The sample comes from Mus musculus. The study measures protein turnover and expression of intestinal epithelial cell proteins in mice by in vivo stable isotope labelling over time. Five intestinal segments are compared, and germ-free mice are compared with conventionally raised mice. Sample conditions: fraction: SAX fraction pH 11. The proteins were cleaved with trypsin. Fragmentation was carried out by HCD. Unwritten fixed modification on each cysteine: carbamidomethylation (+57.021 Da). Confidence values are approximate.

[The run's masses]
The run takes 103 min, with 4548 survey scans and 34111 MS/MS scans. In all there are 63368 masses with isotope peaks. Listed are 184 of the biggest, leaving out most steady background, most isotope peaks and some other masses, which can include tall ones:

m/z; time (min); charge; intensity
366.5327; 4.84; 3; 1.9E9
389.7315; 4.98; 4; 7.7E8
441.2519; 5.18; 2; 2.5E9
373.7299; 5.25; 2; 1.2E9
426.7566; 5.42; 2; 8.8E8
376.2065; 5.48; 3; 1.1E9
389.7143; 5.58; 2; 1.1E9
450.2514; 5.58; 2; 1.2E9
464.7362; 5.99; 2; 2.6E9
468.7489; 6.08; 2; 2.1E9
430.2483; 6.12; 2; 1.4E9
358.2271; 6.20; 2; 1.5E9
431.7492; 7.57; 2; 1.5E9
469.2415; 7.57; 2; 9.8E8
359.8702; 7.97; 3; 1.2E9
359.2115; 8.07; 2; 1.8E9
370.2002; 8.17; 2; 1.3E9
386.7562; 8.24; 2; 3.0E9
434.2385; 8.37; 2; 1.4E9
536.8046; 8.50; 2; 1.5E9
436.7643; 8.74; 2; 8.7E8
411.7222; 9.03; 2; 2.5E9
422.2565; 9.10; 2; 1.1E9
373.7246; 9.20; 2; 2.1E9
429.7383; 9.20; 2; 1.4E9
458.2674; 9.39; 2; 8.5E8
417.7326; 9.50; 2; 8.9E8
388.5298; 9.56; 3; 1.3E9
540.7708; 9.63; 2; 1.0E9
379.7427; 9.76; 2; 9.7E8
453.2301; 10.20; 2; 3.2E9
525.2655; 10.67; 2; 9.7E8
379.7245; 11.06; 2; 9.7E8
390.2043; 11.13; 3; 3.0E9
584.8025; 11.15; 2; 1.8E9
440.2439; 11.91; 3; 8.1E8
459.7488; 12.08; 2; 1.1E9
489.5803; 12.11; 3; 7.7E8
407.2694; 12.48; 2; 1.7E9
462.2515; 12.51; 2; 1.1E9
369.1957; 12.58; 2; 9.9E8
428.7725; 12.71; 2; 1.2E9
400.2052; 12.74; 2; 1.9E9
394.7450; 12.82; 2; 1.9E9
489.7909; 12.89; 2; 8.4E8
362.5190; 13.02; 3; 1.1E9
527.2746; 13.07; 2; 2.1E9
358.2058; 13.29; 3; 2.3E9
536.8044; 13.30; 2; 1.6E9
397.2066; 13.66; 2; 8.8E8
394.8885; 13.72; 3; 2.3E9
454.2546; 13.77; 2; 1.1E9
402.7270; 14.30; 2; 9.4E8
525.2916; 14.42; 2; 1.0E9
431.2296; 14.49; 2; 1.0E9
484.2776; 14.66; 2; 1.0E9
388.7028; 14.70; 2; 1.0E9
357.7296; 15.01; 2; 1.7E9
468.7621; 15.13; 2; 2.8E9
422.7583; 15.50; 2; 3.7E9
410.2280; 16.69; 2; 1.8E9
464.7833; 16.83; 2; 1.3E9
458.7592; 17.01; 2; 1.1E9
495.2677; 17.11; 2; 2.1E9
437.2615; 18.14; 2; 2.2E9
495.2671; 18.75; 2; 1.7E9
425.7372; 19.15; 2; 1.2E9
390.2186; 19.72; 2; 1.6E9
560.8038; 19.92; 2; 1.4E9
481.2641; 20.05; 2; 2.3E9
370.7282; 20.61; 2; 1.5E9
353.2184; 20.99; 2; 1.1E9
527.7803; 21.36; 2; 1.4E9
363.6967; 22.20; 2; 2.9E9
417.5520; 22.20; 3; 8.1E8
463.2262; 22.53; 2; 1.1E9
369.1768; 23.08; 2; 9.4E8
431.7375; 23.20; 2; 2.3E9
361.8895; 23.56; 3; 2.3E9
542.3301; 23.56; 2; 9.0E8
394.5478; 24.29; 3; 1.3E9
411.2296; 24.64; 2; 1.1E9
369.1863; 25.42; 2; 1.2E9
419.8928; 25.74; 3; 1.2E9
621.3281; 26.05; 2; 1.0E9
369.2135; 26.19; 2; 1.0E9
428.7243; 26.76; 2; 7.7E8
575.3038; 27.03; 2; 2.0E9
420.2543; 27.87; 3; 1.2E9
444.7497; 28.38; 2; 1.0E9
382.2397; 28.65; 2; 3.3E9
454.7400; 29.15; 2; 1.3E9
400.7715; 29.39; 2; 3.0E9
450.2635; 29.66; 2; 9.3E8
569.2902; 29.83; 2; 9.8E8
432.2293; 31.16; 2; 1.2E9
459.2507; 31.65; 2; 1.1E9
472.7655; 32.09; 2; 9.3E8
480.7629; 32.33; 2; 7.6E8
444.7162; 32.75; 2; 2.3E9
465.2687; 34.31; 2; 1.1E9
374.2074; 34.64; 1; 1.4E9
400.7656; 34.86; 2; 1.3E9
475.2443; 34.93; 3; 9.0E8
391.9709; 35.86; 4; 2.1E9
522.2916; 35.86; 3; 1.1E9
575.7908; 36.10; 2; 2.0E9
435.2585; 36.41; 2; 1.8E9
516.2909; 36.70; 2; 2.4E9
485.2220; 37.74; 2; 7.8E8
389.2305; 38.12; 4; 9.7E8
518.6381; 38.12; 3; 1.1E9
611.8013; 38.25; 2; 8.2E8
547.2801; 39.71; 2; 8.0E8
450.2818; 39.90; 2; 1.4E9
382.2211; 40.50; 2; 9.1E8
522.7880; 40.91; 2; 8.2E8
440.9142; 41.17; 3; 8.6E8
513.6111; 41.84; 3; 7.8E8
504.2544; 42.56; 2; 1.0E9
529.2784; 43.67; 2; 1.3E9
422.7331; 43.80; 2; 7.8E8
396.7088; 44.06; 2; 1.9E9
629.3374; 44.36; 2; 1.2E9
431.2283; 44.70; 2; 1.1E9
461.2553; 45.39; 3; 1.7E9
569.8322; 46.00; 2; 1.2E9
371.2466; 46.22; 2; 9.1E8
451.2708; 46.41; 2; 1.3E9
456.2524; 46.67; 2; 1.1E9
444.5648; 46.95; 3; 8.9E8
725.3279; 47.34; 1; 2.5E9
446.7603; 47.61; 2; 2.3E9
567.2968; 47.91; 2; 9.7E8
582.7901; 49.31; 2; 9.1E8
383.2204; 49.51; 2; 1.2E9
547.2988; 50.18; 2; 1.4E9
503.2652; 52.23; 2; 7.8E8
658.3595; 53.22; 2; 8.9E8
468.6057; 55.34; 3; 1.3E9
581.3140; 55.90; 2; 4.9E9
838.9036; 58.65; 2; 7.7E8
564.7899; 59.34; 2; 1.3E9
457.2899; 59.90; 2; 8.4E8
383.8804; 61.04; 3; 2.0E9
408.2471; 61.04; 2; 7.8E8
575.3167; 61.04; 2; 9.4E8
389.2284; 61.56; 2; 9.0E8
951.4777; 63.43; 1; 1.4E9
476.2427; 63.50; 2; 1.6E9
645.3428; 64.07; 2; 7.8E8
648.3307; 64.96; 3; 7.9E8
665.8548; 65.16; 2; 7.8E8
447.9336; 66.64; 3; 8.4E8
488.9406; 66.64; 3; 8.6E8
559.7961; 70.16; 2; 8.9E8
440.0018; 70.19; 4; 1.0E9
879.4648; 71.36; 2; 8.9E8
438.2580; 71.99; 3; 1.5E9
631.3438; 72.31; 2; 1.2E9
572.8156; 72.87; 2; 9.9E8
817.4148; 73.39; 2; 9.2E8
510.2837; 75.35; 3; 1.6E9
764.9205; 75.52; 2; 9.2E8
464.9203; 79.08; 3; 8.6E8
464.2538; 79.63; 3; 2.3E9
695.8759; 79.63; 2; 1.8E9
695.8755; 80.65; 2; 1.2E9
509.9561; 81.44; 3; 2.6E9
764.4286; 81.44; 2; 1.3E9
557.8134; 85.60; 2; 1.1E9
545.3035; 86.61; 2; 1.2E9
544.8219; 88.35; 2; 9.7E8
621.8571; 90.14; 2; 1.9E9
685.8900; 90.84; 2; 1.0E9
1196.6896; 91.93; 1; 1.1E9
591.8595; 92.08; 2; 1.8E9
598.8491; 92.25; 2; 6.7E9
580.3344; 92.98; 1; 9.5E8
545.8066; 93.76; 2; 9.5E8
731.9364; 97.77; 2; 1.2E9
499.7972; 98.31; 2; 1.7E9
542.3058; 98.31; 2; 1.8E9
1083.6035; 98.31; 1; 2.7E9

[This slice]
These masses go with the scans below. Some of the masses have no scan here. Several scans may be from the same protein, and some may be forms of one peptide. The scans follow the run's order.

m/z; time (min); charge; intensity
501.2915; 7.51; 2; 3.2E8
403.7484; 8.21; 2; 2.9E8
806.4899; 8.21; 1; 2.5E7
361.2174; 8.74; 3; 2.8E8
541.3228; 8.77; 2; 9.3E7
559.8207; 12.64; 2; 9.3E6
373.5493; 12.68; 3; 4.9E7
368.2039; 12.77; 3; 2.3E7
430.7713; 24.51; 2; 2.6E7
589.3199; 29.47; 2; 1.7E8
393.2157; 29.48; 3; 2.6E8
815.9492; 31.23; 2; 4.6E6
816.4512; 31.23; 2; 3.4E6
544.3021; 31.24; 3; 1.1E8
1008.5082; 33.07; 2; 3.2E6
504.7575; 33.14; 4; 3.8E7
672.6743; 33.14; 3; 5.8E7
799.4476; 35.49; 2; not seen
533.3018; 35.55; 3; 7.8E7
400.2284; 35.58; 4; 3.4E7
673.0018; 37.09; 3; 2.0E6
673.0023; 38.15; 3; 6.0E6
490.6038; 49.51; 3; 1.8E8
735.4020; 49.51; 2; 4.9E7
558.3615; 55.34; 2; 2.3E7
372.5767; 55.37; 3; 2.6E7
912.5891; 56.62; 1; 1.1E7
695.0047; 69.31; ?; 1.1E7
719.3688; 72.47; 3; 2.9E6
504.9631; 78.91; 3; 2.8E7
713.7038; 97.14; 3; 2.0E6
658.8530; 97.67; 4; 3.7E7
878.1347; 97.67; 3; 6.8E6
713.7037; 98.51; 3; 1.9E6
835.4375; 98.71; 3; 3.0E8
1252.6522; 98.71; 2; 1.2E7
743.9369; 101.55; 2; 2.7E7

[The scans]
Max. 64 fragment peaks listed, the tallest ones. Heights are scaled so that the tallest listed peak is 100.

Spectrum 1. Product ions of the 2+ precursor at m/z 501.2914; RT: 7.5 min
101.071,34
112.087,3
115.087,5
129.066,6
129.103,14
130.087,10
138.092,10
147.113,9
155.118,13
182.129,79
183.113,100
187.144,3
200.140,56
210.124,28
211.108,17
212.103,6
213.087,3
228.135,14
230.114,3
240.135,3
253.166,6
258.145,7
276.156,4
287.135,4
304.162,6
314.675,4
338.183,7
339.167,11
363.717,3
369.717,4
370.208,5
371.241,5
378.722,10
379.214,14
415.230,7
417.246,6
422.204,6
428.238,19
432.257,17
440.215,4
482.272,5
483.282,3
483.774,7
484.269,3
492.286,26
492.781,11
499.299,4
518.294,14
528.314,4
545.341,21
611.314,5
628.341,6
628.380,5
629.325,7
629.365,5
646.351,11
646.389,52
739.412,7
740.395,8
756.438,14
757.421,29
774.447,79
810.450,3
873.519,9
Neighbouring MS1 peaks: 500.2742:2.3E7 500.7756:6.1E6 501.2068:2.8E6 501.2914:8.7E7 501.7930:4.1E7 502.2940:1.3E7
Candidate sequences:
1. QVQTLREK (near certain)
Peak labels:
m/z 101.071: a1
m/z 112.087: imm R-NH3
m/z 129.103: y1-H2O
m/z 130.087: y1-NH3
m/z 147.113: y1
m/z 200.140: a2
m/z 210.124: b2-H2O
m/z 211.108: b2-NH3
m/z 212.103: internal QT-H2O
m/z 228.135: b2
m/z 230.114: internal QT
m/z 258.145: y2-H2O
m/z 276.156: y2
m/z 338.183: b3-H2O
m/z 339.167: b3-NH3
m/z 363.717: b6 2+
m/z 371.241: internal TLR
m/z 378.722: y6-H2O 2+
m/z 379.214: y6-NH3 2+
m/z 415.230: y3-NH3
m/z 428.238: b7 2+
m/z 432.257: y3
m/z 440.215: b4-NH3
m/z 492.286: precursor-H2O 2+
m/z 492.781: precursor-NH3 2+
m/z 499.299: internal QTLR
m/z 528.314: y4-NH3
m/z 545.341: y4
m/z 628.380: y5-H2O
m/z 629.365: y5-NH3
m/z 646.389: y5
m/z 756.438: y6-H2O
m/z 757.421: y6-NH3
m/z 774.447: y6
m/z 873.519: y7

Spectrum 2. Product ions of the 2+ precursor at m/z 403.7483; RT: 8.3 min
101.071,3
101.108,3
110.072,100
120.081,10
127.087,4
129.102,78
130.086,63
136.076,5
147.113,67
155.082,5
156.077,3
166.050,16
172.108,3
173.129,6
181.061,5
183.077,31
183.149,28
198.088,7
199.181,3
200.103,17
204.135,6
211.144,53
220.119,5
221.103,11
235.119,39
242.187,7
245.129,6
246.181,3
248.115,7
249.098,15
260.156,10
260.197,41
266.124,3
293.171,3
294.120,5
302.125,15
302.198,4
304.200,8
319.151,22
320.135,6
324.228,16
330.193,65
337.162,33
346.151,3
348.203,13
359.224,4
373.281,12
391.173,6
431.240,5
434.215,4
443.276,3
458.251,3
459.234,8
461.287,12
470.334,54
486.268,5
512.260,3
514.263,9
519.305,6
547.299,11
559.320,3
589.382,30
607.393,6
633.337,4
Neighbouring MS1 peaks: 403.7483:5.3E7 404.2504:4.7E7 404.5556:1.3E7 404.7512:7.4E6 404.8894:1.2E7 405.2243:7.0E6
Candidate sequences:
1. AQHPLLK (near certain)
Peak labels:
m/z 101.071: imm Q
m/z 101.108: imm K
m/z 110.072: imm H
m/z 129.102: y1-H2O
m/z 130.086: y1-NH3
m/z 147.113: y1
m/z 172.108: a2
m/z 183.077: b2-NH3
m/z 183.149: internal PL-CO
m/z 200.103: b2
m/z 211.144: internal PL
m/z 235.119: internal HP
m/z 242.187: y2-H2O
m/z 260.197: y2
m/z 266.124: internal QH
m/z 304.200: y5 2+
m/z 319.151: b3-H2O
m/z 320.135: b3-NH3
m/z 324.228: internal PLL
m/z 337.162: b3
m/z 348.203: internal HPL
m/z 373.281: y3
m/z 434.215: b4
m/z 461.287: internal HPLL
m/z 470.334: y4
m/z 519.305: a5
m/z 547.299: b5
m/z 607.393: y5

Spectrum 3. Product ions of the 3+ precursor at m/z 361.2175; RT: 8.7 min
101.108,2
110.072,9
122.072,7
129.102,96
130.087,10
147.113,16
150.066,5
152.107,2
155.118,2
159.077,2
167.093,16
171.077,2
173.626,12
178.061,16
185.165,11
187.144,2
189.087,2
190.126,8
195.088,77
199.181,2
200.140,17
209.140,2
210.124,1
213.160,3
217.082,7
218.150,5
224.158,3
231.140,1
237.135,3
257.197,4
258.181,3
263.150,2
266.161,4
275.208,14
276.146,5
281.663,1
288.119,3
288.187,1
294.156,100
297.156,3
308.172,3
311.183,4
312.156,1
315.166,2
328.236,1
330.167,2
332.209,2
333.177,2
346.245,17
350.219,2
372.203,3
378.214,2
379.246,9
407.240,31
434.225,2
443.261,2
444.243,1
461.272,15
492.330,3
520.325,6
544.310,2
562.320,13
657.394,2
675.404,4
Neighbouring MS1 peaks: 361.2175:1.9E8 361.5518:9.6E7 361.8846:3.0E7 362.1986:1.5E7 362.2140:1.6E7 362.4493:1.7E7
Candidate sequences:
1. GHVILTDAKK (near certain)
Peak labels:
m/z 101.108: imm K
m/z 110.072: imm H
m/z 129.102: y1-H2O
m/z 130.087: y1-NH3
m/z 147.113: y1
m/z 167.093: a2
m/z 173.626: y3 2+
m/z 185.165: internal VI-CO
m/z 189.087: internal TD-CO
m/z 195.088: b2
m/z 200.140: internal AK
m/z 209.140: internal HV-CO
m/z 213.160: internal VI
m/z 217.082: internal TD
m/z 231.140: y4 2+
m/z 237.135: internal HV
m/z 257.197: y2-H2O
m/z 258.181: y2-NH3
m/z 266.161: a3
m/z 275.208: y2
m/z 276.146: b3-H2O
m/z 281.663: y5 2+
m/z 288.119: internal TDA
m/z 294.156: b3
m/z 312.156: internal LTD-H2O
m/z 315.166: internal DAK
m/z 328.236: y3-H2O
m/z 330.167: internal LTD
m/z 346.245: y3
m/z 350.219: internal HVI
m/z 379.246: a4
m/z 407.240: b4
m/z 443.261: y4-H2O
m/z 444.243: y4-NH3
m/z 461.272: y4
m/z 492.330: a5
m/z 520.325: b5
m/z 544.310: y5-H2O
m/z 562.320: y5
m/z 657.394: y6-H2O
m/z 675.404: y6

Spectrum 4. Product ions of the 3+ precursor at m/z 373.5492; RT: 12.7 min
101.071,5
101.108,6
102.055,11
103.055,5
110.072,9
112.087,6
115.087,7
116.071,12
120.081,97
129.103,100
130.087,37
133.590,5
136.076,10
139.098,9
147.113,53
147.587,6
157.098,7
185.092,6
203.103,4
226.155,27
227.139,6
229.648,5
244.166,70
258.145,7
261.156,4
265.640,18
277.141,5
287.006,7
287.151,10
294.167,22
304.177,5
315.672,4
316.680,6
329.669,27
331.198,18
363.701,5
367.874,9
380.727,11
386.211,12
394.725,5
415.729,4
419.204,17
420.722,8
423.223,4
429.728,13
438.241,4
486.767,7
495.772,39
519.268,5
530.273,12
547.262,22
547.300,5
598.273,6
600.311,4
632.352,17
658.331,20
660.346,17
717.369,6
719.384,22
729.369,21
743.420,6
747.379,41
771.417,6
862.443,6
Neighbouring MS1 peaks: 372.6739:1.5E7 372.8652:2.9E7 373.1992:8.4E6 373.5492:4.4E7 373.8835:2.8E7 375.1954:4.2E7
Candidate sequences:
1. KFRDQLSPK (near certain)
Peak labels:
m/z 101.071: imm Q
m/z 101.108: a1
m/z 112.087: imm R-NH3
m/z 120.081: imm F
m/z 129.103: y1-H2O
m/z 130.087: y1-NH3
m/z 147.113: y1
m/z 157.098: y3-H2O 2+
m/z 185.092: internal SP
m/z 226.155: y2-H2O
m/z 227.139: y2-NH3
m/z 244.166: y2
m/z 265.640: b4-NH3 2+
m/z 304.177: internal FR
m/z 329.669: b5-NH3 2+
m/z 331.198: y3
m/z 367.874: precursor-NH3 3+
m/z 386.211: b6-NH3 2+
m/z 394.725: b6 2+
m/z 419.204: internal FRD
m/z 429.728: b7-NH3 2+
m/z 438.241: b7 2+
m/z 486.767: b8 2+
m/z 495.772: y8 2+
m/z 530.273: b4-NH3
m/z 547.262: internal FRDQ
m/z 547.300: b4
m/z 658.331: b5-NH3
m/z 771.417: b6-NH3

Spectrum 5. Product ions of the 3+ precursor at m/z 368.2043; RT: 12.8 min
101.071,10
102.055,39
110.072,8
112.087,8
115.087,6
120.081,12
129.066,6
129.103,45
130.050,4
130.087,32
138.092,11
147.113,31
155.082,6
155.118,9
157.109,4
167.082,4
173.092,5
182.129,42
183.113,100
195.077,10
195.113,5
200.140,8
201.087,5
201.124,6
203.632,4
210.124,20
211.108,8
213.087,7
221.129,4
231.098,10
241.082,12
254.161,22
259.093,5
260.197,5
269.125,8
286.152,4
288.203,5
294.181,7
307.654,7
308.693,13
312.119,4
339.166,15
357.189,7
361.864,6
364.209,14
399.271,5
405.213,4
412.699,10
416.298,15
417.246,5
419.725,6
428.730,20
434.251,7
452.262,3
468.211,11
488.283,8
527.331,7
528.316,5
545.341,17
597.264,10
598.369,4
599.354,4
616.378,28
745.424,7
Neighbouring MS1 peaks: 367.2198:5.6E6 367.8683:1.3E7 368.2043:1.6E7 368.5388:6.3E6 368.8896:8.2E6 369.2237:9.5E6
Candidate sequences:
1. QVEEAERLK via the M+1 peak (very likely)
Peak labels:
m/z 101.071: a1
m/z 102.055: imm E
m/z 112.087: imm R-NH3
m/z 129.103: y1-H2O
m/z 130.087: y1-NH3
m/z 147.113: y1
m/z 200.140: a2
m/z 210.124: b2-H2O
m/z 211.108: b2-NH3
m/z 260.197: y2
m/z 308.693: y5 2+
m/z 339.166: b3-H2O
m/z 357.189: internal AER
m/z 361.864: precursor-H2O 3+
m/z 364.209: y6-H2O 2+
m/z 399.271: y3-NH3
m/z 412.699: b7-H2O 2+
m/z 416.298: y3
m/z 428.730: y7-H2O 2+
m/z 468.211: b4-H2O
m/z 527.331: y4-H2O
m/z 528.316: y4-NH3
m/z 545.341: y4
m/z 598.369: y5-H2O
m/z 599.354: y5-NH3
m/z 616.378: y5
m/z 745.424: y6

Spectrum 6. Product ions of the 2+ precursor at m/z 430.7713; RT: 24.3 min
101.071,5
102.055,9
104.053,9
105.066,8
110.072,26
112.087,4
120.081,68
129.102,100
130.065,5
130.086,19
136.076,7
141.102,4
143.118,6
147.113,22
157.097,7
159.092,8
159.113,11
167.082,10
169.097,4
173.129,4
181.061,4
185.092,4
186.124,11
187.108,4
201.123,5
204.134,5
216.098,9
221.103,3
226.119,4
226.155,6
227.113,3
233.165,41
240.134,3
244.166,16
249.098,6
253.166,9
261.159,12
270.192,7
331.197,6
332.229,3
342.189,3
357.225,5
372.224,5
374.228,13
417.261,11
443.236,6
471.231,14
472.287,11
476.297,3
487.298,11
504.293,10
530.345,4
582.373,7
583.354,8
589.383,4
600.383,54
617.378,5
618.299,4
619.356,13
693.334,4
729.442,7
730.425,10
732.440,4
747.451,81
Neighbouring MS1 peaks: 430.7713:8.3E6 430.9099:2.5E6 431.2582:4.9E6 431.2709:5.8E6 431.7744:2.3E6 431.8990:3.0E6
Candidate sequences:
1. IFIRSPK (near certain)
Peak labels:
m/z 112.087: imm R-NH3
m/z 120.081: imm F
m/z 129.102: y1-H2O
m/z 130.086: y1-NH3
m/z 147.113: y1
m/z 157.097: internal SP-CO
m/z 167.082: internal SP-H2O
m/z 185.092: internal SP
m/z 226.155: y2-H2O
m/z 233.165: a2
m/z 244.166: y2
m/z 261.159: b2
m/z 270.192: internal IR
m/z 331.197: y3
m/z 357.225: internal IRS
m/z 374.228: y6 2+
m/z 417.261: internal FIR
m/z 487.298: y4
m/z 504.293: internal FIRS
m/z 530.345: b4
m/z 582.373: y5-H2O
m/z 583.354: y5-NH3
m/z 589.383: a5
m/z 600.383: y5
m/z 617.378: b5
m/z 729.442: y6-H2O
m/z 730.425: y6-NH3
m/z 747.451: y6

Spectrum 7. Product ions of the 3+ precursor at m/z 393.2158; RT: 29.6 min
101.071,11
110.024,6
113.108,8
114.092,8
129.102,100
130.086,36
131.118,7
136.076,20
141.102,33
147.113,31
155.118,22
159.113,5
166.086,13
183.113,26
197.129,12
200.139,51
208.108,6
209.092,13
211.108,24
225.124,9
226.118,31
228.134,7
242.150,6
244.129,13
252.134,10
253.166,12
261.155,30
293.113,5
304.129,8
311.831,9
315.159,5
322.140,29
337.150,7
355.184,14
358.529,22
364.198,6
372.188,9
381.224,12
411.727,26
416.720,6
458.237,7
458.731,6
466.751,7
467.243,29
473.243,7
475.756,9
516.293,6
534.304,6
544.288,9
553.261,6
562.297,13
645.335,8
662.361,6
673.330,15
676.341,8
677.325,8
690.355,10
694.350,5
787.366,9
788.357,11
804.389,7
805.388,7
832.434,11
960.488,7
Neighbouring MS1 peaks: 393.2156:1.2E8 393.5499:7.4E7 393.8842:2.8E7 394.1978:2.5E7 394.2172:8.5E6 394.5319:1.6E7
Candidate sequences:
1. NLQLRYENK (near certain)
Peak labels:
m/z 101.071: imm Q
m/z 129.102: y1-H2O
m/z 130.086: y1-NH3
m/z 136.076: imm Y
m/z 147.113: y1
m/z 200.139: a2
m/z 211.108: b2-NH3
m/z 228.134: b2
m/z 244.129: y2-NH3
m/z 261.155: y2
m/z 355.184: y5 2+
m/z 372.188: y3-H2O
m/z 411.727: y6 2+
m/z 466.751: y7-H2O 2+
m/z 467.243: y7-NH3 2+
m/z 475.756: y7 2+
m/z 553.261: y4
m/z 562.297: internal LRYE

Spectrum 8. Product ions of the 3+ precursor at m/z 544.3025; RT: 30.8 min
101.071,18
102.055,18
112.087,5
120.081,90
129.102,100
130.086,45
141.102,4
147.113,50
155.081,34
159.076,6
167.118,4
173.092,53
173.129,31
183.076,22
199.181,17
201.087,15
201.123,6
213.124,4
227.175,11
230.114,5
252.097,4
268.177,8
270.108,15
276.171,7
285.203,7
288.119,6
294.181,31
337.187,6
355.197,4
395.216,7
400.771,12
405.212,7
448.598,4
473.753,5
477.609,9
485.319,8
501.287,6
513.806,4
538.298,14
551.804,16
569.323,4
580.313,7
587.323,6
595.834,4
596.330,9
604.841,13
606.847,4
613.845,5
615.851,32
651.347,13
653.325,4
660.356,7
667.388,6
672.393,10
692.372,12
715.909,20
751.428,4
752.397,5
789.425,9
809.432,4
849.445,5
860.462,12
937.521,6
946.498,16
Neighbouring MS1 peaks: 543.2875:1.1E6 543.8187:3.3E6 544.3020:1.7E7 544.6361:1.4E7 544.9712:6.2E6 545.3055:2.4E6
Candidate sequences:
1. EASLKRPPTAGTQFK (near certain)
Peak labels:
m/z 101.071: imm Q
m/z 102.055: a1
m/z 112.087: imm R-NH3
m/z 120.081: imm F
m/z 129.102: y1-H2O
m/z 130.086: y1-NH3
m/z 147.113: y1
m/z 159.076: internal AS
m/z 173.092: a2
m/z 173.129: internal SL-CO
m/z 183.076: b2-H2O
m/z 201.087: b2
m/z 201.123: internal SL
m/z 230.114: internal TQ
m/z 270.108: b3-H2O
m/z 276.171: y2-H2O
m/z 285.203: internal KR
m/z 288.119: b3
m/z 294.181: y2
m/z 405.212: y3-NH3
m/z 448.598: y12 3+
m/z 473.753: y9 2+
m/z 477.609: y13 3+
m/z 485.319: internal SLKR
m/z 501.287: y14 3+
m/z 538.298: precursor-H2O 3+
m/z 551.804: y10 2+
m/z 580.313: y5
m/z 596.330: b12-H2O 2+
m/z 606.847: y11-H2O 2+
m/z 615.851: y11 2+
m/z 651.347: y6
m/z 660.356: b13-H2O 2+
m/z 667.388: b6-H2O
m/z 672.393: y12 2+
m/z 715.909: y13 2+
m/z 751.428: y14 2+
m/z 752.397: y7
m/z 849.445: y8
m/z 946.498: y9

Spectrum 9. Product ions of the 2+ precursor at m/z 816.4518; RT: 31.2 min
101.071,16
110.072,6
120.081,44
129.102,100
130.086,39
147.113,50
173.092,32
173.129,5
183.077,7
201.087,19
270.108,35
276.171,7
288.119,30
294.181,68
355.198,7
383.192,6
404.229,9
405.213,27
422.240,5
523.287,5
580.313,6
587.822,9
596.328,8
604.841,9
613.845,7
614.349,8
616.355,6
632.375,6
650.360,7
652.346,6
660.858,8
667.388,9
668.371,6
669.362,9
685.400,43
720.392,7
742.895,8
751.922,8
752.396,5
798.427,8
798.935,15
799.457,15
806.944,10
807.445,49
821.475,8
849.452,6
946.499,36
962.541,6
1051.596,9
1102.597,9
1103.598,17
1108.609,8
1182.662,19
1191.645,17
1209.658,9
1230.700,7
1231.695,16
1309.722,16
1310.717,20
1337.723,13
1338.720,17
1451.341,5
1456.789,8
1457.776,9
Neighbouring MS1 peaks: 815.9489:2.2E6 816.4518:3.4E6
Candidate sequences:
1. EASLKRPPTAGTQFK via the M+1 peak (near certain)
Peak labels:
m/z 101.071: imm Q
m/z 120.081: imm F
m/z 129.102: y1-H2O
m/z 130.086: y1-NH3
m/z 147.113: y1
m/z 173.092: a2
m/z 183.077: b2-H2O
m/z 201.087: b2
m/z 270.108: b3-H2O
m/z 276.171: y2-H2O
m/z 288.119: b3
m/z 294.181: y2
m/z 383.192: b4-H2O
m/z 404.229: y3-H2O
m/z 405.213: y3-NH3
m/z 422.240: y3
m/z 523.287: y4
m/z 580.313: y5
m/z 596.328: b12-H2O 2+
m/z 667.388: b6-H2O
m/z 668.371: b6-NH3
m/z 669.362: b13 2+
m/z 685.400: b6
m/z 742.895: b14 2+
m/z 752.396: y7
m/z 806.944: precursor-H2O 2+
m/z 807.445: precursor-H2O 2+ iso1
m/z 849.452: y8
m/z 946.499: y9
m/z 962.541: b9-H2O
m/z 1051.596: b10
m/z 1102.597: y10
m/z 1103.598: y10 iso1
m/z 1108.609: b11
m/z 1191.645: b12-H2O
m/z 1209.658: b12
m/z 1230.700: y11
m/z 1231.695: y11 iso1
m/z 1309.722: a13
m/z 1310.717: a13 iso1
m/z 1337.723: b13
m/z 1338.720: b13 iso1

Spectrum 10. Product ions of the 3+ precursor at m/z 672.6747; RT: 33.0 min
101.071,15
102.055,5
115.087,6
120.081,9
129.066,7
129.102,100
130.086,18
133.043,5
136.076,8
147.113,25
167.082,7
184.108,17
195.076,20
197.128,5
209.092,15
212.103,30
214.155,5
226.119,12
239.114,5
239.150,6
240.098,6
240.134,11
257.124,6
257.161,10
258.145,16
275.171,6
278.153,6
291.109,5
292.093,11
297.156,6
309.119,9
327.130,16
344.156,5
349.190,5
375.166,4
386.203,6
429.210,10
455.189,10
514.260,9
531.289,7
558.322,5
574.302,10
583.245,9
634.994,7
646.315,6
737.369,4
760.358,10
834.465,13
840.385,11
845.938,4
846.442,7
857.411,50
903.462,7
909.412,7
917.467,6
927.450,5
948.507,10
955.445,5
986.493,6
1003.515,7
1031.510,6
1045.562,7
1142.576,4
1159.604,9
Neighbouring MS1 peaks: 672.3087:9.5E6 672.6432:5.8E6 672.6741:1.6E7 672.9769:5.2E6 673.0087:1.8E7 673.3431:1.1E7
Candidate sequences:
1. NPNYIRCIKPNDQQQK (near certain)
Peak labels:
m/z 101.071: imm Q
m/z 129.102: y1-H2O
m/z 130.086: y1-NH3
m/z 133.043: imm C(cam)
m/z 136.076: imm Y
m/z 147.113: y1
m/z 184.108: a2
m/z 195.076: b2-NH3
m/z 212.103: b2
m/z 257.124: internal QQ
m/z 257.161: y2-H2O
m/z 258.145: y2-NH3
m/z 275.171: y2
m/z 309.119: b3-NH3
m/z 327.130: internal PND
m/z 375.166: internal PNY
m/z 386.203: y3-NH3
m/z 429.210: y7 2+
m/z 455.189: internal PNDQ
m/z 514.260: y4-NH3
m/z 531.289: y4
m/z 558.322: internal RCIK
m/z 583.245: internal PNDQQ
m/z 646.315: y5
m/z 760.358: y6
m/z 840.385: y7-NH3
m/z 845.938: y13 2+
m/z 846.442: y13 2+ iso1
m/z 857.411: y7
m/z 1003.515: a8
m/z 1031.510: b8
m/z 1142.576: b9-NH3
m/z 1159.604: b9

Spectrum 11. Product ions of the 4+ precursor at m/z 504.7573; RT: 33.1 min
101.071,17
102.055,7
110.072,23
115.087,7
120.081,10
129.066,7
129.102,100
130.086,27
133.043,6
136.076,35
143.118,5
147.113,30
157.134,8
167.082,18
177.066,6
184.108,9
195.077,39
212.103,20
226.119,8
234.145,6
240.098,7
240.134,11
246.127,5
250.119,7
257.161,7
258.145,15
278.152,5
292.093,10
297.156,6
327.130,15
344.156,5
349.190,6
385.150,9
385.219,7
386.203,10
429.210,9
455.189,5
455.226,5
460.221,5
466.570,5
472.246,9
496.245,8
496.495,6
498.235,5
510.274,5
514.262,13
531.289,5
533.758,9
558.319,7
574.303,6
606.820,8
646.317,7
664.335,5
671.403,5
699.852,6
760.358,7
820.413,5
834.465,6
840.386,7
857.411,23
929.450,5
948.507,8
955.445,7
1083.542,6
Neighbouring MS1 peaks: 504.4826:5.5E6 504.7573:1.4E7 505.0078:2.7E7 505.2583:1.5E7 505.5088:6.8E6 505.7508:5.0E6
Same neutral mass as scan 10, in a different charge state and at about the same time. Shared peaks include scan 10's b2, y1, y4, y5, y6, y7 and y7 2+.
Candidate sequences:
1. NPNYIRCIKPNDQQQK (very likely)
Peak labels:
m/z 101.071: imm Q
m/z 129.102: y1-H2O
m/z 130.086: y1-NH3
m/z 133.043: imm C(cam)
m/z 136.076: imm Y
m/z 147.113: y1
m/z 184.108: a2
m/z 195.077: b2-NH3
m/z 212.103: b2
m/z 257.161: y2-H2O
m/z 258.145: y2-NH3
m/z 327.130: internal PND
m/z 385.219: y3-H2O
m/z 386.203: y3-NH3
m/z 429.210: y7 2+
m/z 455.189: internal PNDQ
m/z 455.226: internal KPND
m/z 472.246: y11 3+
m/z 514.262: y4-NH3
m/z 531.289: y4
m/z 558.319: internal RCIK
m/z 646.317: y5
m/z 760.358: y6
m/z 840.386: y7-NH3
m/z 857.411: y7

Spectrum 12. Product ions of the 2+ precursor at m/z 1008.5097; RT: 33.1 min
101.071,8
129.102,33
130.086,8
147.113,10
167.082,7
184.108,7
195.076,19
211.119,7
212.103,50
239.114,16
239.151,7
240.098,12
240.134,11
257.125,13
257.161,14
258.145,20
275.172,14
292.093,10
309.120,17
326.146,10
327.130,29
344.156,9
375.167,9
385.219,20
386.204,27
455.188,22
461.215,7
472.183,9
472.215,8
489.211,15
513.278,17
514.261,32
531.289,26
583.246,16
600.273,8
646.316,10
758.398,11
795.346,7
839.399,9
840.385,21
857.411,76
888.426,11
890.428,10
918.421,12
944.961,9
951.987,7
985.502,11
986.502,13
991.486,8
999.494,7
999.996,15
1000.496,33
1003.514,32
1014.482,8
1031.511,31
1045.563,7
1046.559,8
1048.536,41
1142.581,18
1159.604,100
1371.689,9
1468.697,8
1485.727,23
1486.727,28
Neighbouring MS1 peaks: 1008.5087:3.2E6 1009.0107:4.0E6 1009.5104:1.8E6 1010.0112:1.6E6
The same neutral mass as scan 10, in a different charge state and at about the same time. The peaks in common include that scan's b2, b8, b9, y1, y2, y4, y5 and y7.
Candidate sequences:
1. NPNYIRCIKPNDQQQK (near certain)
Peak labels:
m/z 101.071: imm Q
m/z 129.102: y1-H2O
m/z 130.086: y1-NH3
m/z 147.113: y1
m/z 184.108: a2
m/z 195.076: b2-NH3
m/z 212.103: b2
m/z 257.125: internal QQ
m/z 257.161: y2-H2O
m/z 258.145: y2-NH3
m/z 275.172: y2
m/z 309.120: b3-NH3
m/z 326.146: b3
m/z 327.130: internal PND
m/z 375.167: internal PNY
m/z 385.219: y3-H2O
m/z 386.204: y3-NH3
m/z 455.188: internal PNDQ
m/z 461.215: a4
m/z 472.183: b4-NH3
m/z 489.211: b4
m/z 513.278: y4-H2O
m/z 514.261: y4-NH3
m/z 531.289: y4
m/z 583.246: internal PNDQQ
m/z 646.316: y5
m/z 758.398: b6
m/z 839.399: y7-H2O
m/z 840.385: y7-NH3
m/z 857.411: y7
m/z 890.428: a7
m/z 918.421: b7
m/z 985.502: y8
m/z 986.502: y8 iso1
m/z 999.494: precursor-H2O 2+
m/z 999.996: precursor-NH3 2+
m/z 1000.496: precursor-NH3 2+ iso1
m/z 1003.514: a8
m/z 1014.482: b8-NH3
m/z 1031.511: b8
m/z 1142.581: b9-NH3
m/z 1159.604: b9
m/z 1468.697: b12-NH3
m/z 1485.727: b12
m/z 1486.727: b12 iso1

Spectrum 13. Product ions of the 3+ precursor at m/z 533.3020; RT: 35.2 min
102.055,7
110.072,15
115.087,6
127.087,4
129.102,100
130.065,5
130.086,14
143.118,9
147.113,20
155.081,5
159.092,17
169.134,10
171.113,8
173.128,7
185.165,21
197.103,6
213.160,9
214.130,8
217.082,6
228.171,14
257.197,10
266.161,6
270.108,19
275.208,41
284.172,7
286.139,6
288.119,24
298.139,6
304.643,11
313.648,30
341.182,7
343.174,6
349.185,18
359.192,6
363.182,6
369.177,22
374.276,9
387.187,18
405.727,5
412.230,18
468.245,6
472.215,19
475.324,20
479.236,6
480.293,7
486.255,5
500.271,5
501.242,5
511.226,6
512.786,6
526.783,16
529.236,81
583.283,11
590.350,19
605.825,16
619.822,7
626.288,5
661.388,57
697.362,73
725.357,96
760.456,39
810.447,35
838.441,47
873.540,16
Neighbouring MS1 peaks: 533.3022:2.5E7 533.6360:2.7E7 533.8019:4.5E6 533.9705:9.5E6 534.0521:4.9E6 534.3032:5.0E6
Candidate sequences:
1. GREEGPVLVADTVKK (near certain)
Peak labels:
m/z 102.055: imm E
m/z 127.087: internal GP-CO
m/z 129.102: y1-H2O
m/z 130.086: y1-NH3
m/z 143.118: internal VA-CO
m/z 147.113: y1
m/z 155.081: internal GP
m/z 171.113: internal VA
m/z 185.165: internal VL-CO
m/z 197.103: b2-NH3
m/z 213.160: internal VL
m/z 214.130: b2
m/z 217.082: internal DT
m/z 228.171: internal VK
m/z 257.197: y2-H2O
m/z 270.108: internal ADT-H2O
m/z 275.208: y2
m/z 286.139: internal VAD
m/z 288.119: internal ADT
m/z 304.643: b6-H2O 2+
m/z 313.648: b6 2+
m/z 343.174: b3
m/z 363.182: b7 2+
m/z 374.276: y3
m/z 387.187: internal VADT
m/z 472.215: b4
m/z 475.324: y4
m/z 501.242: a5
m/z 511.226: b5-H2O
m/z 529.236: b5
m/z 590.350: y5
m/z 626.288: b6
m/z 661.388: y6
m/z 697.362: a7
m/z 725.357: b7
m/z 760.456: y7
m/z 810.447: a8
m/z 838.441: b8
m/z 873.540: y8

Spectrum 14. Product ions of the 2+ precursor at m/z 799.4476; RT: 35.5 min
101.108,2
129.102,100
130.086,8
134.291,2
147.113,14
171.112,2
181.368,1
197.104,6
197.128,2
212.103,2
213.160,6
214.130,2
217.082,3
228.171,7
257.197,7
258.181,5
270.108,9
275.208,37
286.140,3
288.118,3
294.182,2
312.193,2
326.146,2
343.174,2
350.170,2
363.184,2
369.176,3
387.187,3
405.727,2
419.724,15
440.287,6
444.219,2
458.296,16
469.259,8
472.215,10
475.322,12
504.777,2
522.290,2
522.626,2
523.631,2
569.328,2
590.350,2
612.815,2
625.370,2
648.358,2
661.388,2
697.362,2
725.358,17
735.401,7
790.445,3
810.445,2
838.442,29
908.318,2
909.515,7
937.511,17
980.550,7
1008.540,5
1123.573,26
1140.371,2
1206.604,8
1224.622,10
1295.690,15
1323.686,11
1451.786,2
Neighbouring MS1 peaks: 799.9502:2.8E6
The same neutral mass as scan 13, at another charge and at about the same time. Shared peaks include that scan's b7, b7 2+, b8, y1, y2, y4, y5 and y6.
Candidate sequences:
1. GREEGPVLVADTVKK (near certain)
Peak labels:
m/z 101.108: imm K
m/z 129.102: y1-H2O
m/z 130.086: y1-NH3
m/z 147.113: y1
m/z 171.112: internal VA
m/z 197.104: b2-NH3
m/z 197.128: internal PV
m/z 213.160: internal VL
m/z 214.130: b2
m/z 217.082: internal DT
m/z 228.171: internal VK
m/z 257.197: y2-H2O
m/z 258.181: y2-NH3
m/z 270.108: internal ADT-H2O
m/z 275.208: y2
m/z 286.140: internal VAD
m/z 288.118: internal ADT
m/z 326.146: b3-NH3
m/z 343.174: b3
m/z 363.184: b7 2+
m/z 387.187: internal VADT
m/z 419.724: b8 2+
m/z 444.219: a4
m/z 458.296: y4-NH3
m/z 469.259: b9 2+
m/z 472.215: b4
m/z 475.322: y4
m/z 504.777: b10 2+
m/z 590.350: y5
m/z 612.815: b12 2+
m/z 661.388: y6
m/z 697.362: a7
m/z 725.358: b7
m/z 790.445: precursor-H2O 2+
m/z 810.445: a8
m/z 838.442: b8
m/z 909.515: a9
m/z 937.511: b9
m/z 980.550: a10
m/z 1008.540: b10
m/z 1123.573: b11
m/z 1206.604: b12-H2O
m/z 1224.622: b12
m/z 1295.690: a13
m/z 1323.686: b13
m/z 1451.786: b14

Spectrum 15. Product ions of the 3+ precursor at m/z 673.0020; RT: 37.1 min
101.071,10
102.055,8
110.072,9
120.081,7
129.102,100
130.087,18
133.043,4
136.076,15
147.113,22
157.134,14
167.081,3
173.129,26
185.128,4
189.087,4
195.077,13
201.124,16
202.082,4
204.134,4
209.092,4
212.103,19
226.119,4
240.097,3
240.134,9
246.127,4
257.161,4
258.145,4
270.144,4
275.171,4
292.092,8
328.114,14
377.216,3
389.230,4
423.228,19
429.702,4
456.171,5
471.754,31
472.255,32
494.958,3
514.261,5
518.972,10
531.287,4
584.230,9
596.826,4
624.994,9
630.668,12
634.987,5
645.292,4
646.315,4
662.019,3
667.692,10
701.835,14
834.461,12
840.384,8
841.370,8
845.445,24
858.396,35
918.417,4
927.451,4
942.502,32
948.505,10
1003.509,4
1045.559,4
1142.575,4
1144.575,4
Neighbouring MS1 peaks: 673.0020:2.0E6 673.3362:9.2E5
Against scan 12, the neutral mass is about 0.98 Da heavier. Recurring here: scan 12's b2, b7, y1, y2, y4 and y5. Shifted by that mass: scan 12's y7 to 858.396.
Candidate sequences:
1. NPNYIRCIKPN(deam)DQQQK (very likely)
Peak labels:
m/z 101.071: imm Q
m/z 129.102: y1-H2O
m/z 130.087: y1-NH3
m/z 133.043: imm C(cam)
m/z 136.076: imm Y
m/z 147.113: y1
m/z 195.077: b2-NH3
m/z 212.103: b2
m/z 257.161: y2-H2O
m/z 258.145: y2-NH3
m/z 275.171: y2
m/z 328.114: internal PN(deam)D
m/z 429.702: y7 2+
m/z 456.171: internal PN(deam)DQ
m/z 514.261: y4-NH3
m/z 531.287: y4
m/z 584.230: internal PN(deam)DQQ
m/z 634.987: y15 3+
m/z 646.315: y5
m/z 840.384: y7-H2O
m/z 841.370: y7-NH3
m/z 858.396: y7
m/z 918.417: b7
m/z 1142.575: b9-NH3

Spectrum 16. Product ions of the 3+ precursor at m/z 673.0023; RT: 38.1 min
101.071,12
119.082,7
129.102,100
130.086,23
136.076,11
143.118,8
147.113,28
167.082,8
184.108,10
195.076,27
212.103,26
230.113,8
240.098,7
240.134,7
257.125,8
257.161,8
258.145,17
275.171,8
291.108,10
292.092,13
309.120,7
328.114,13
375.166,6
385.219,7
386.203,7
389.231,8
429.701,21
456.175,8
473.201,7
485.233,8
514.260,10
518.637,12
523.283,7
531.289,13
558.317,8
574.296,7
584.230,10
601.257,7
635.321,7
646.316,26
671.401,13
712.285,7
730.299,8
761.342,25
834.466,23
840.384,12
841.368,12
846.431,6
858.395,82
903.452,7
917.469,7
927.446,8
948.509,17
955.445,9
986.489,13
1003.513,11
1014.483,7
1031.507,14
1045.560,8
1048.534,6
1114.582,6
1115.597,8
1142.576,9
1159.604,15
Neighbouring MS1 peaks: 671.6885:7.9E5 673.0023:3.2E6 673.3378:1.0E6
Same precursor as scan 15. The peaks in common include scan 15's b2, y1, y2, y4, y5, y7 and y7 2+.
Candidate sequences:
1. NPNYIRCIKPN(deam)DQQQK (near certain)
Peak labels:
m/z 101.071: imm Q
m/z 129.102: y1-H2O
m/z 130.086: y1-NH3
m/z 136.076: imm Y
m/z 147.113: y1
m/z 184.108: a2
m/z 195.076: b2-NH3
m/z 212.103: b2
m/z 257.125: internal QQ
m/z 257.161: y2-H2O
m/z 258.145: y2-NH3
m/z 275.171: y2
m/z 309.120: b3-NH3
m/z 328.114: internal PN(deam)D
m/z 375.166: internal PNY
m/z 385.219: y3-H2O
m/z 386.203: y3-NH3
m/z 429.701: y7 2+
m/z 456.175: internal PN(deam)DQ
m/z 485.233: y8-NH3 2+
m/z 514.260: y4-NH3
m/z 531.289: y4
m/z 558.317: internal RCIK
m/z 584.230: internal PN(deam)DQQ
m/z 646.316: y5
m/z 712.285: internal PN(deam)DQQQ
m/z 761.342: y6
m/z 840.384: y7-H2O
m/z 841.368: y7-NH3
m/z 846.431: y13 2+
m/z 858.395: y7
m/z 903.452: y14 2+
m/z 986.489: y8
m/z 1003.513: a8
m/z 1014.483: b8-NH3
m/z 1031.507: b8
m/z 1142.576: b9-NH3
m/z 1159.604: b9

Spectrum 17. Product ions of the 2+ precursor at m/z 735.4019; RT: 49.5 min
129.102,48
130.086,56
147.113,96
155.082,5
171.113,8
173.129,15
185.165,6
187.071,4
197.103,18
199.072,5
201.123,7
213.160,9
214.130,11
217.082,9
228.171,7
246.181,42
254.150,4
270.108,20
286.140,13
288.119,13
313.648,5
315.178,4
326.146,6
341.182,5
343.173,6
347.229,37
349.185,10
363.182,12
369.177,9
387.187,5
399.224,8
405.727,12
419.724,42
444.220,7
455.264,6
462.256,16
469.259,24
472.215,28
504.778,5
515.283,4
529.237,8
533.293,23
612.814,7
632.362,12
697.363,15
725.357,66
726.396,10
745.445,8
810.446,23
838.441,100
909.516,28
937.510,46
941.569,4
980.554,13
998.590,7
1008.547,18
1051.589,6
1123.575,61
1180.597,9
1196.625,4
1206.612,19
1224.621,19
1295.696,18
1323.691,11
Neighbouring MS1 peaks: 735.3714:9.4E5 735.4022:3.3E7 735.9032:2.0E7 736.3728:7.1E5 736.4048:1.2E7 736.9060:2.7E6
Compared with scan 14, the neutral mass is about 128.09 Da lighter. Shared peaks include that scan's b9 2+, b10, b10 2+, b11, b12, b12 2+, b13 and y1. Shifted by that mass: that scan's y4 to 347.229 (y3 here), y5 to 462.256 (y4 here), y6 to 533.293 (y5 here).
Candidate sequences:
1. GREEGPVLVADTVK (near certain)
Peak labels:
m/z 129.102: y1-H2O
m/z 130.086: y1-NH3
m/z 147.113: y1
m/z 155.082: internal GP
m/z 171.113: internal VA
m/z 173.129: internal TV-CO
m/z 185.165: internal VL-CO
m/z 187.071: internal EG
m/z 197.103: b2-NH3
m/z 199.072: internal DT-H2O
m/z 201.123: internal TV
m/z 213.160: internal VL
m/z 214.130: b2
m/z 217.082: internal DT
m/z 228.171: y2-H2O
m/z 246.181: y2
m/z 254.150: internal GPV
m/z 270.108: internal ADT-H2O
m/z 286.140: internal VAD
m/z 288.119: internal ADT
m/z 315.178: a3
m/z 326.146: b3-NH3
m/z 343.173: b3
m/z 347.229: y3
m/z 363.182: b7 2+
m/z 387.187: internal VADT
m/z 399.224: internal LVAD
m/z 419.724: b8 2+
m/z 444.220: a4
m/z 462.256: y4
m/z 469.259: b9 2+
m/z 472.215: b4
m/z 504.778: b10 2+
m/z 515.283: y5-H2O
m/z 529.237: b5
m/z 533.293: y5
m/z 612.814: b12 2+
m/z 632.362: y6
m/z 697.363: a7
m/z 725.357: b7
m/z 726.396: precursor-H2O 2+
m/z 745.445: y7
m/z 810.446: a8
m/z 838.441: b8
m/z 909.516: a9
m/z 937.510: b9
m/z 941.569: y9
m/z 980.554: a10
m/z 998.590: y10
m/z 1008.547: b10
m/z 1123.575: b11
m/z 1196.625: a12
m/z 1206.612: b12-H2O
m/z 1224.621: b12
m/z 1295.696: a13
m/z 1323.691: b13

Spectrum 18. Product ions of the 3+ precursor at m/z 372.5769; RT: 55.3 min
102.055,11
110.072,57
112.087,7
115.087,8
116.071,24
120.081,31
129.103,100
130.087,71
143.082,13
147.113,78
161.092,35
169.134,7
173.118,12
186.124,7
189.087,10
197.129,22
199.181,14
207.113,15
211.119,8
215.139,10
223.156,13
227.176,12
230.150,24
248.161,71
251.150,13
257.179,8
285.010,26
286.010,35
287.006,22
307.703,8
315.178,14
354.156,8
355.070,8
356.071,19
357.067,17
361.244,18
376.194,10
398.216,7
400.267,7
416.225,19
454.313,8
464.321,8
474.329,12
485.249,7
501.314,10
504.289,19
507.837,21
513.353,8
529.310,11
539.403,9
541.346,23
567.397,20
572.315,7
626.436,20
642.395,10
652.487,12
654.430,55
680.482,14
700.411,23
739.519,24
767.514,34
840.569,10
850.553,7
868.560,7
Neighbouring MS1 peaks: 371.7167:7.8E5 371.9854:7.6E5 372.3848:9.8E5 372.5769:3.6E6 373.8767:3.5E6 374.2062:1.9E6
Candidate sequences:
1. TSARILLLTK (near certain)
Peak labels:
m/z 112.087: imm R-NH3
m/z 116.071: y2-NH3 2+
m/z 129.103: y1-H2O
m/z 130.087: y1-NH3
m/z 147.113: y1
m/z 161.092: a2
m/z 189.087: b2
m/z 230.150: y2-H2O
m/z 248.161: y2
m/z 315.178: internal SAR
m/z 361.244: y3
m/z 398.216: b4-H2O
m/z 416.225: b4
m/z 454.313: internal ARIL
m/z 464.321: y8 2+
m/z 474.329: y4
m/z 501.314: a5
m/z 507.837: y9 2+
m/z 529.310: b5
m/z 642.395: b6
m/z 840.569: a8
m/z 850.553: b8-H2O
m/z 868.560: b8

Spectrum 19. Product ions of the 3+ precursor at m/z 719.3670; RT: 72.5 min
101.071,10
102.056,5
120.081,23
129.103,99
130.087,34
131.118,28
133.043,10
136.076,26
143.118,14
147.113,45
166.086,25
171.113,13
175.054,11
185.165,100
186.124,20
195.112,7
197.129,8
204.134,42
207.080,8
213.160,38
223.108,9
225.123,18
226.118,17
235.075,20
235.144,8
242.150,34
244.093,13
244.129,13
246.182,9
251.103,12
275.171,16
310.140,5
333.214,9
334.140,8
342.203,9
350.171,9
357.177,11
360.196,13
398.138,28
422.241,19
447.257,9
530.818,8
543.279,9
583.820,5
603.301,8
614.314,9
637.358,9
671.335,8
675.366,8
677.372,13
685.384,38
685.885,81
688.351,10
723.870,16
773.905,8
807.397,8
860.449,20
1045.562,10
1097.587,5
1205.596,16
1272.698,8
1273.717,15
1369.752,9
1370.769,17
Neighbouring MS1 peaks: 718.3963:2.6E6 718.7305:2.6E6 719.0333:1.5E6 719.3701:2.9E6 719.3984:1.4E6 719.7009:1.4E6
Candidate sequences:
1. LVM(ox)SYVAAVCGKGEQVNSVK via the M+1 peak (near certain)
Peak labels:
m/z 101.071: imm Q
m/z 102.056: imm E
m/z 129.103: y1-H2O
m/z 130.087: y1-NH3
m/z 133.043: imm C(cam)
m/z 136.076: imm Y
m/z 147.113: y1
m/z 185.165: a2
m/z 213.160: b2
m/z 242.150: internal VAA
m/z 246.182: y2
m/z 333.214: y3
m/z 350.171: internal SYV
m/z 357.177: internal EQV
m/z 360.196: b3
m/z 398.138: internal M(ox)SY
m/z 447.257: y4
m/z 603.301: y11 2+
m/z 688.351: y13 2+
m/z 723.870: y14 2+
m/z 860.449: y8
m/z 1045.562: y10
m/z 1205.596: y11

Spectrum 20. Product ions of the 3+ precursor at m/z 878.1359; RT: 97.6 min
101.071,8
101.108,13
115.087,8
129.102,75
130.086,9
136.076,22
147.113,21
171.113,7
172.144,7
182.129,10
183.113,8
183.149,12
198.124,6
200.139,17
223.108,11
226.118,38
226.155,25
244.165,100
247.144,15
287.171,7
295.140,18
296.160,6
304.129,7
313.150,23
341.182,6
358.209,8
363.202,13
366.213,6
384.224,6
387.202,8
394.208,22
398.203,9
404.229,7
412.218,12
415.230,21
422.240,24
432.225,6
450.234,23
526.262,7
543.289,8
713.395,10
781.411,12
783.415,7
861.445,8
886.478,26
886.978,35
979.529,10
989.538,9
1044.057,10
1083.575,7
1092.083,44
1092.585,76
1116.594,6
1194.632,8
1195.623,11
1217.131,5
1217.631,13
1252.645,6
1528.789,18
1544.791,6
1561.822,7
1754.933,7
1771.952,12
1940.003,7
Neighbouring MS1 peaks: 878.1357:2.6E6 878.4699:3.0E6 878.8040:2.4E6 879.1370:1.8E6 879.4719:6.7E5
Candidate sequences:
1. KASYPQSVPIPFRGDYIGLQGNPK (near certain)
Peak labels:
m/z 101.071: imm Q
m/z 101.108: a1
m/z 129.102: y1-H2O
m/z 130.086: y1-NH3
m/z 136.076: imm Y
m/z 147.113: y1
m/z 171.113: internal IG
m/z 172.144: a2
m/z 182.129: b2-H2O
m/z 183.113: b2-NH3
m/z 198.124: internal PQ-CO
m/z 200.139: b2
m/z 226.118: internal PQ
m/z 226.155: y2-H2O
m/z 244.165: y2
m/z 287.171: b3
m/z 295.140: internal PQS-H2O
m/z 313.150: internal PQS
m/z 341.182: y3-NH3
m/z 358.209: y3
m/z 398.203: y4-NH3
m/z 412.218: internal PQSV
m/z 415.230: y4
m/z 422.240: a4
m/z 432.225: b4-H2O
m/z 450.234: b4
m/z 526.262: y5-NH3
m/z 543.289: y5
m/z 713.395: y7
m/z 781.411: y14 2+
m/z 861.445: b8
m/z 886.478: y16 2+
m/z 886.978: y16 2+ iso1
m/z 979.529: y18 2+
m/z 989.538: y9
m/z 1083.575: y20-NH3 2+
m/z 1092.083: y20 2+
m/z 1092.585: y20 2+ iso1
m/z 1217.131: y22 2+
m/z 1217.631: y22 2+ iso1
m/z 1252.645: y23 2+
m/z 1544.791: y14-NH3
m/z 1561.822: y14
m/z 1754.933: y16-NH3
m/z 1771.952: y16

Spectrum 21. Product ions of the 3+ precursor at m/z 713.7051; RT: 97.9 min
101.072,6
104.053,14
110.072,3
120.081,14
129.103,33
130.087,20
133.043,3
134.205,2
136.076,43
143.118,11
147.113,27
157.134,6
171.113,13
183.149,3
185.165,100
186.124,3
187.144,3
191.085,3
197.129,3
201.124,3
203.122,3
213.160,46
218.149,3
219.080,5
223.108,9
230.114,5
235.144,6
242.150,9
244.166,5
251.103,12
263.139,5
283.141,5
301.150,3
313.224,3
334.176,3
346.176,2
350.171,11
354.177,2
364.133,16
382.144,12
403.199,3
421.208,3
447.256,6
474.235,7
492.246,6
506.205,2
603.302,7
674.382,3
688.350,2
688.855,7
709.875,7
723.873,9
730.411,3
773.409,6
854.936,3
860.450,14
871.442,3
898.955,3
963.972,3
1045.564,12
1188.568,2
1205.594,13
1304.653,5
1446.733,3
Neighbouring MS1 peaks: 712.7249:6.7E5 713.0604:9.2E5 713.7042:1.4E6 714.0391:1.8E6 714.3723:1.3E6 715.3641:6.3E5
Candidate sequences:
1. LVMSYVAAVCGKGEQVNSVK (near certain)
Peak labels:
m/z 101.072: imm Q
m/z 104.053: imm M
m/z 129.103: y1-H2O
m/z 130.087: y1-NH3
m/z 133.043: imm C(cam)
m/z 136.076: imm Y
m/z 143.118: internal VA-CO
m/z 147.113: y1
m/z 171.113: internal VA
m/z 185.165: a2
m/z 186.124: internal GK
m/z 191.085: internal MS-CO
m/z 213.160: b2
m/z 219.080: internal MS
m/z 223.108: internal SY-CO
m/z 235.144: internal YV-CO
m/z 242.150: internal VAA
m/z 251.103: internal SY
m/z 263.139: internal YV
m/z 283.141: internal VNS-H2O
m/z 301.150: internal VNS
m/z 334.176: internal YVA
m/z 350.171: internal SYV
m/z 364.133: internal MSY-H2O
m/z 382.144: internal MSY
m/z 421.208: internal SYVA
m/z 447.256: y4
m/z 603.302: y11 2+
m/z 674.382: y6
m/z 688.350: y13 2+
m/z 723.873: y14 2+
m/z 773.409: y15 2+
m/z 854.936: y16 2+
m/z 860.450: y8
m/z 963.972: y18 2+
m/z 1045.564: y10
m/z 1188.568: y11-NH3
m/z 1205.594: y11
m/z 1304.653: y12
m/z 1446.733: y14

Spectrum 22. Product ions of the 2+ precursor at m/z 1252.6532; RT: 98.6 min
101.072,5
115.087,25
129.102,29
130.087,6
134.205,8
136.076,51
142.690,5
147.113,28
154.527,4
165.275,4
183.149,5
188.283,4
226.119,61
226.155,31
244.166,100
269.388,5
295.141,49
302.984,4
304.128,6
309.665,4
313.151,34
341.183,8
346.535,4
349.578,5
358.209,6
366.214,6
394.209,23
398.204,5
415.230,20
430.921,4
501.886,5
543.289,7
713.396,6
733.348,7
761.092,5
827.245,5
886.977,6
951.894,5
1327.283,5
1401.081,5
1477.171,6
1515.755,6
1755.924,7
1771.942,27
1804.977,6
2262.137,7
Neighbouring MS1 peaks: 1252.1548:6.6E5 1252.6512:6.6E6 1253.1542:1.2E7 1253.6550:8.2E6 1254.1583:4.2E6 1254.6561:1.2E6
Against scan 20, the neutral mass is about 128.09 Da lighter. Shared peaks include that scan's y1, y2, y3, y4, y5, y7 and y16. Shifted by that mass: scan 20's b8 to 733.348 (b7 here).
Candidate sequences:
1. ASYPQSVPIPFRGDYIGLQGNPK (very likely)
Peak labels:
m/z 101.072: imm Q
m/z 129.102: y1-H2O
m/z 130.087: y1-NH3
m/z 136.076: imm Y
m/z 147.113: y1
m/z 226.119: internal PQ
m/z 226.155: y2-H2O
m/z 244.166: y2
m/z 295.141: internal PQS-H2O
m/z 304.128: b3-H2O
m/z 313.151: internal PQS
m/z 341.183: y3-NH3
m/z 358.209: y3
m/z 398.204: y4-NH3
m/z 415.230: y4
m/z 543.289: y5
m/z 713.396: y7
m/z 733.348: b7
m/z 1515.755: b14
m/z 1771.942: y16

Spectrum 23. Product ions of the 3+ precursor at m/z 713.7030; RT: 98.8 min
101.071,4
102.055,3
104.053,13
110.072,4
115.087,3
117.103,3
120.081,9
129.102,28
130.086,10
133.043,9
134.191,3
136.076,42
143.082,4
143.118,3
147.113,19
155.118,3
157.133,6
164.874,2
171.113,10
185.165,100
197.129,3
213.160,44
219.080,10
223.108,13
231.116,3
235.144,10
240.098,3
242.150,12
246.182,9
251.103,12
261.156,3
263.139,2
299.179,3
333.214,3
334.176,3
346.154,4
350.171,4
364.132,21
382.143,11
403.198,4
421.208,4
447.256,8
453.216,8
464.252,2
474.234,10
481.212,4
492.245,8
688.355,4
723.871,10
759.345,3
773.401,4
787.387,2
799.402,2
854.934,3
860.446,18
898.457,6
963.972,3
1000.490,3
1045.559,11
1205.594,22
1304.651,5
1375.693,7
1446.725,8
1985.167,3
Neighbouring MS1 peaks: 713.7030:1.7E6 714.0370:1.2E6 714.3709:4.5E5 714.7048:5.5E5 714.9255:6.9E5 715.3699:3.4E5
The same precursor as scan 21. Shared peaks include that scan's y11, y12, y13 2+, y14, y14 2+, y15 2+, y16 2+ and y18 2+.
Candidate sequences:
1. LVMSYVAAVCGKGEQVNSVK (near certain)
Peak labels:
m/z 101.071: imm Q
m/z 102.055: imm E
m/z 104.053: imm M
m/z 115.087: internal AA-CO
m/z 129.102: y1-H2O
m/z 130.086: y1-NH3
m/z 133.043: imm C(cam)
m/z 136.076: imm Y
m/z 143.082: internal AA
m/z 143.118: internal VA-CO
m/z 147.113: y1
m/z 171.113: internal VA
m/z 185.165: a2
m/z 213.160: b2
m/z 219.080: internal MS
m/z 223.108: internal SY-CO
m/z 231.116: internal VM
m/z 235.144: internal YV-CO
m/z 242.150: internal VAA
m/z 246.182: y2
m/z 251.103: internal SY
m/z 263.139: internal YV
m/z 333.214: y3
m/z 334.176: internal YVA
m/z 346.154: internal CGK
m/z 350.171: internal SYV
m/z 364.132: internal MSY-H2O
m/z 382.143: internal MSY
m/z 421.208: internal SYVA
m/z 447.256: y4
m/z 481.212: internal VMSY
m/z 688.355: y13 2+
m/z 723.871: y14 2+
m/z 773.401: y15 2+
m/z 854.934: y16 2+
m/z 860.446: y8
m/z 898.457: y17 2+
m/z 963.972: y18 2+
m/z 1045.559: y10
m/z 1205.594: y11
m/z 1304.651: y12
m/z 1375.693: y13
m/z 1446.725: y14

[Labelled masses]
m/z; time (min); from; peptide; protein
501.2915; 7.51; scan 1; QVQTLREK; Myo1a
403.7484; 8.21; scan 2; AQHPLLK; Myo1a
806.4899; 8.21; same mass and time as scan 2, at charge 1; AQHPLLK; Myo1a
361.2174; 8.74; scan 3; GHVILTDAKK; Myo1a
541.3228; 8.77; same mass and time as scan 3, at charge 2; GHVILTDAKK; Myo1a
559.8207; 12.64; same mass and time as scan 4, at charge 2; KFRDQLSPK; Myo1a
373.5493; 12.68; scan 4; KFRDQLSPK; Myo1a
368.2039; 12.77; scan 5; QVEEAERLK via the M+1 peak; Plec
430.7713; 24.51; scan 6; IFIRSPK; Myo1a
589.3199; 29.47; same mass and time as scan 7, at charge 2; NLQLRYENK; Myo1a
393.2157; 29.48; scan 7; NLQLRYENK; Myo1a
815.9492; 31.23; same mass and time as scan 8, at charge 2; EASLKRPPTAGTQFK; Myo1a
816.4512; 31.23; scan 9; EASLKRPPTAGTQFK via the M+1 peak; Myo1a
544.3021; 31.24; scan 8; EASLKRPPTAGTQFK; Myo1a
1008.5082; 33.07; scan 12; NPNYIRCIKPNDQQQK; Myo1a
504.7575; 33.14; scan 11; NPNYIRCIKPNDQQQK; Myo1a
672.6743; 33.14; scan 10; NPNYIRCIKPNDQQQK; Myo1a
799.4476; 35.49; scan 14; GREEGPVLVADTVKK; Myo1a
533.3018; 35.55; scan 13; GREEGPVLVADTVKK; Myo1a
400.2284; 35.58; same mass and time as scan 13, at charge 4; GREEGPVLVADTVKK; Myo1a
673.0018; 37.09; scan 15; NPNYIRCIKPN(deam)DQQQK; Myo1a
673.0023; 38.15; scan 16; NPNYIRCIKPN(deam)DQQQK; Myo1a
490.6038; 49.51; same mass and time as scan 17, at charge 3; GREEGPVLVADTVK; Myo1a
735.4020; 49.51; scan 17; GREEGPVLVADTVK; Myo1a
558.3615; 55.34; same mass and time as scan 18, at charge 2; TSARILLLTK; Myo1a
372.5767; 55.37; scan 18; TSARILLLTK; Myo1a
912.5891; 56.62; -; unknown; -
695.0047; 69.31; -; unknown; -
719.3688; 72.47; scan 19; LVM(ox)SYVAAVCGKGEQVNSVK via the M+1 peak; Myo1a
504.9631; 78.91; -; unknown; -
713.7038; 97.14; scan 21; LVMSYVAAVCGKGEQVNSVK; Myo1a
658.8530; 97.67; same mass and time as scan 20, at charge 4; KASYPQSVPIPFRGDYIGLQGNPK; Myo1a
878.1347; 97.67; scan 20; KASYPQSVPIPFRGDYIGLQGNPK; Myo1a
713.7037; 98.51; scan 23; LVMSYVAAVCGKGEQVNSVK; Myo1a
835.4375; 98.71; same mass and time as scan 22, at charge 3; ASYPQSVPIPFRGDYIGLQGNPK; Myo1a
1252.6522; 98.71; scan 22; ASYPQSVPIPFRGDYIGLQGNPK; Myo1a
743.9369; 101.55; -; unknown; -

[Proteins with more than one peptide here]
- Scans 1, 2, 3, 4, 6, 7, 8, 9, 10, 11, 12, 13, 14, 15, 16, 17, 18, 19, 20, 21, 22 and 23: 14 peptides of Unconventional myosin-Ia (Myo1a, O88329). These scans cover residues 27-35, 113-132, 538-544, 554-568, 582-597, 678-684, 831-847, 858-881, 887-901 and 909-928 of its 1043 residues.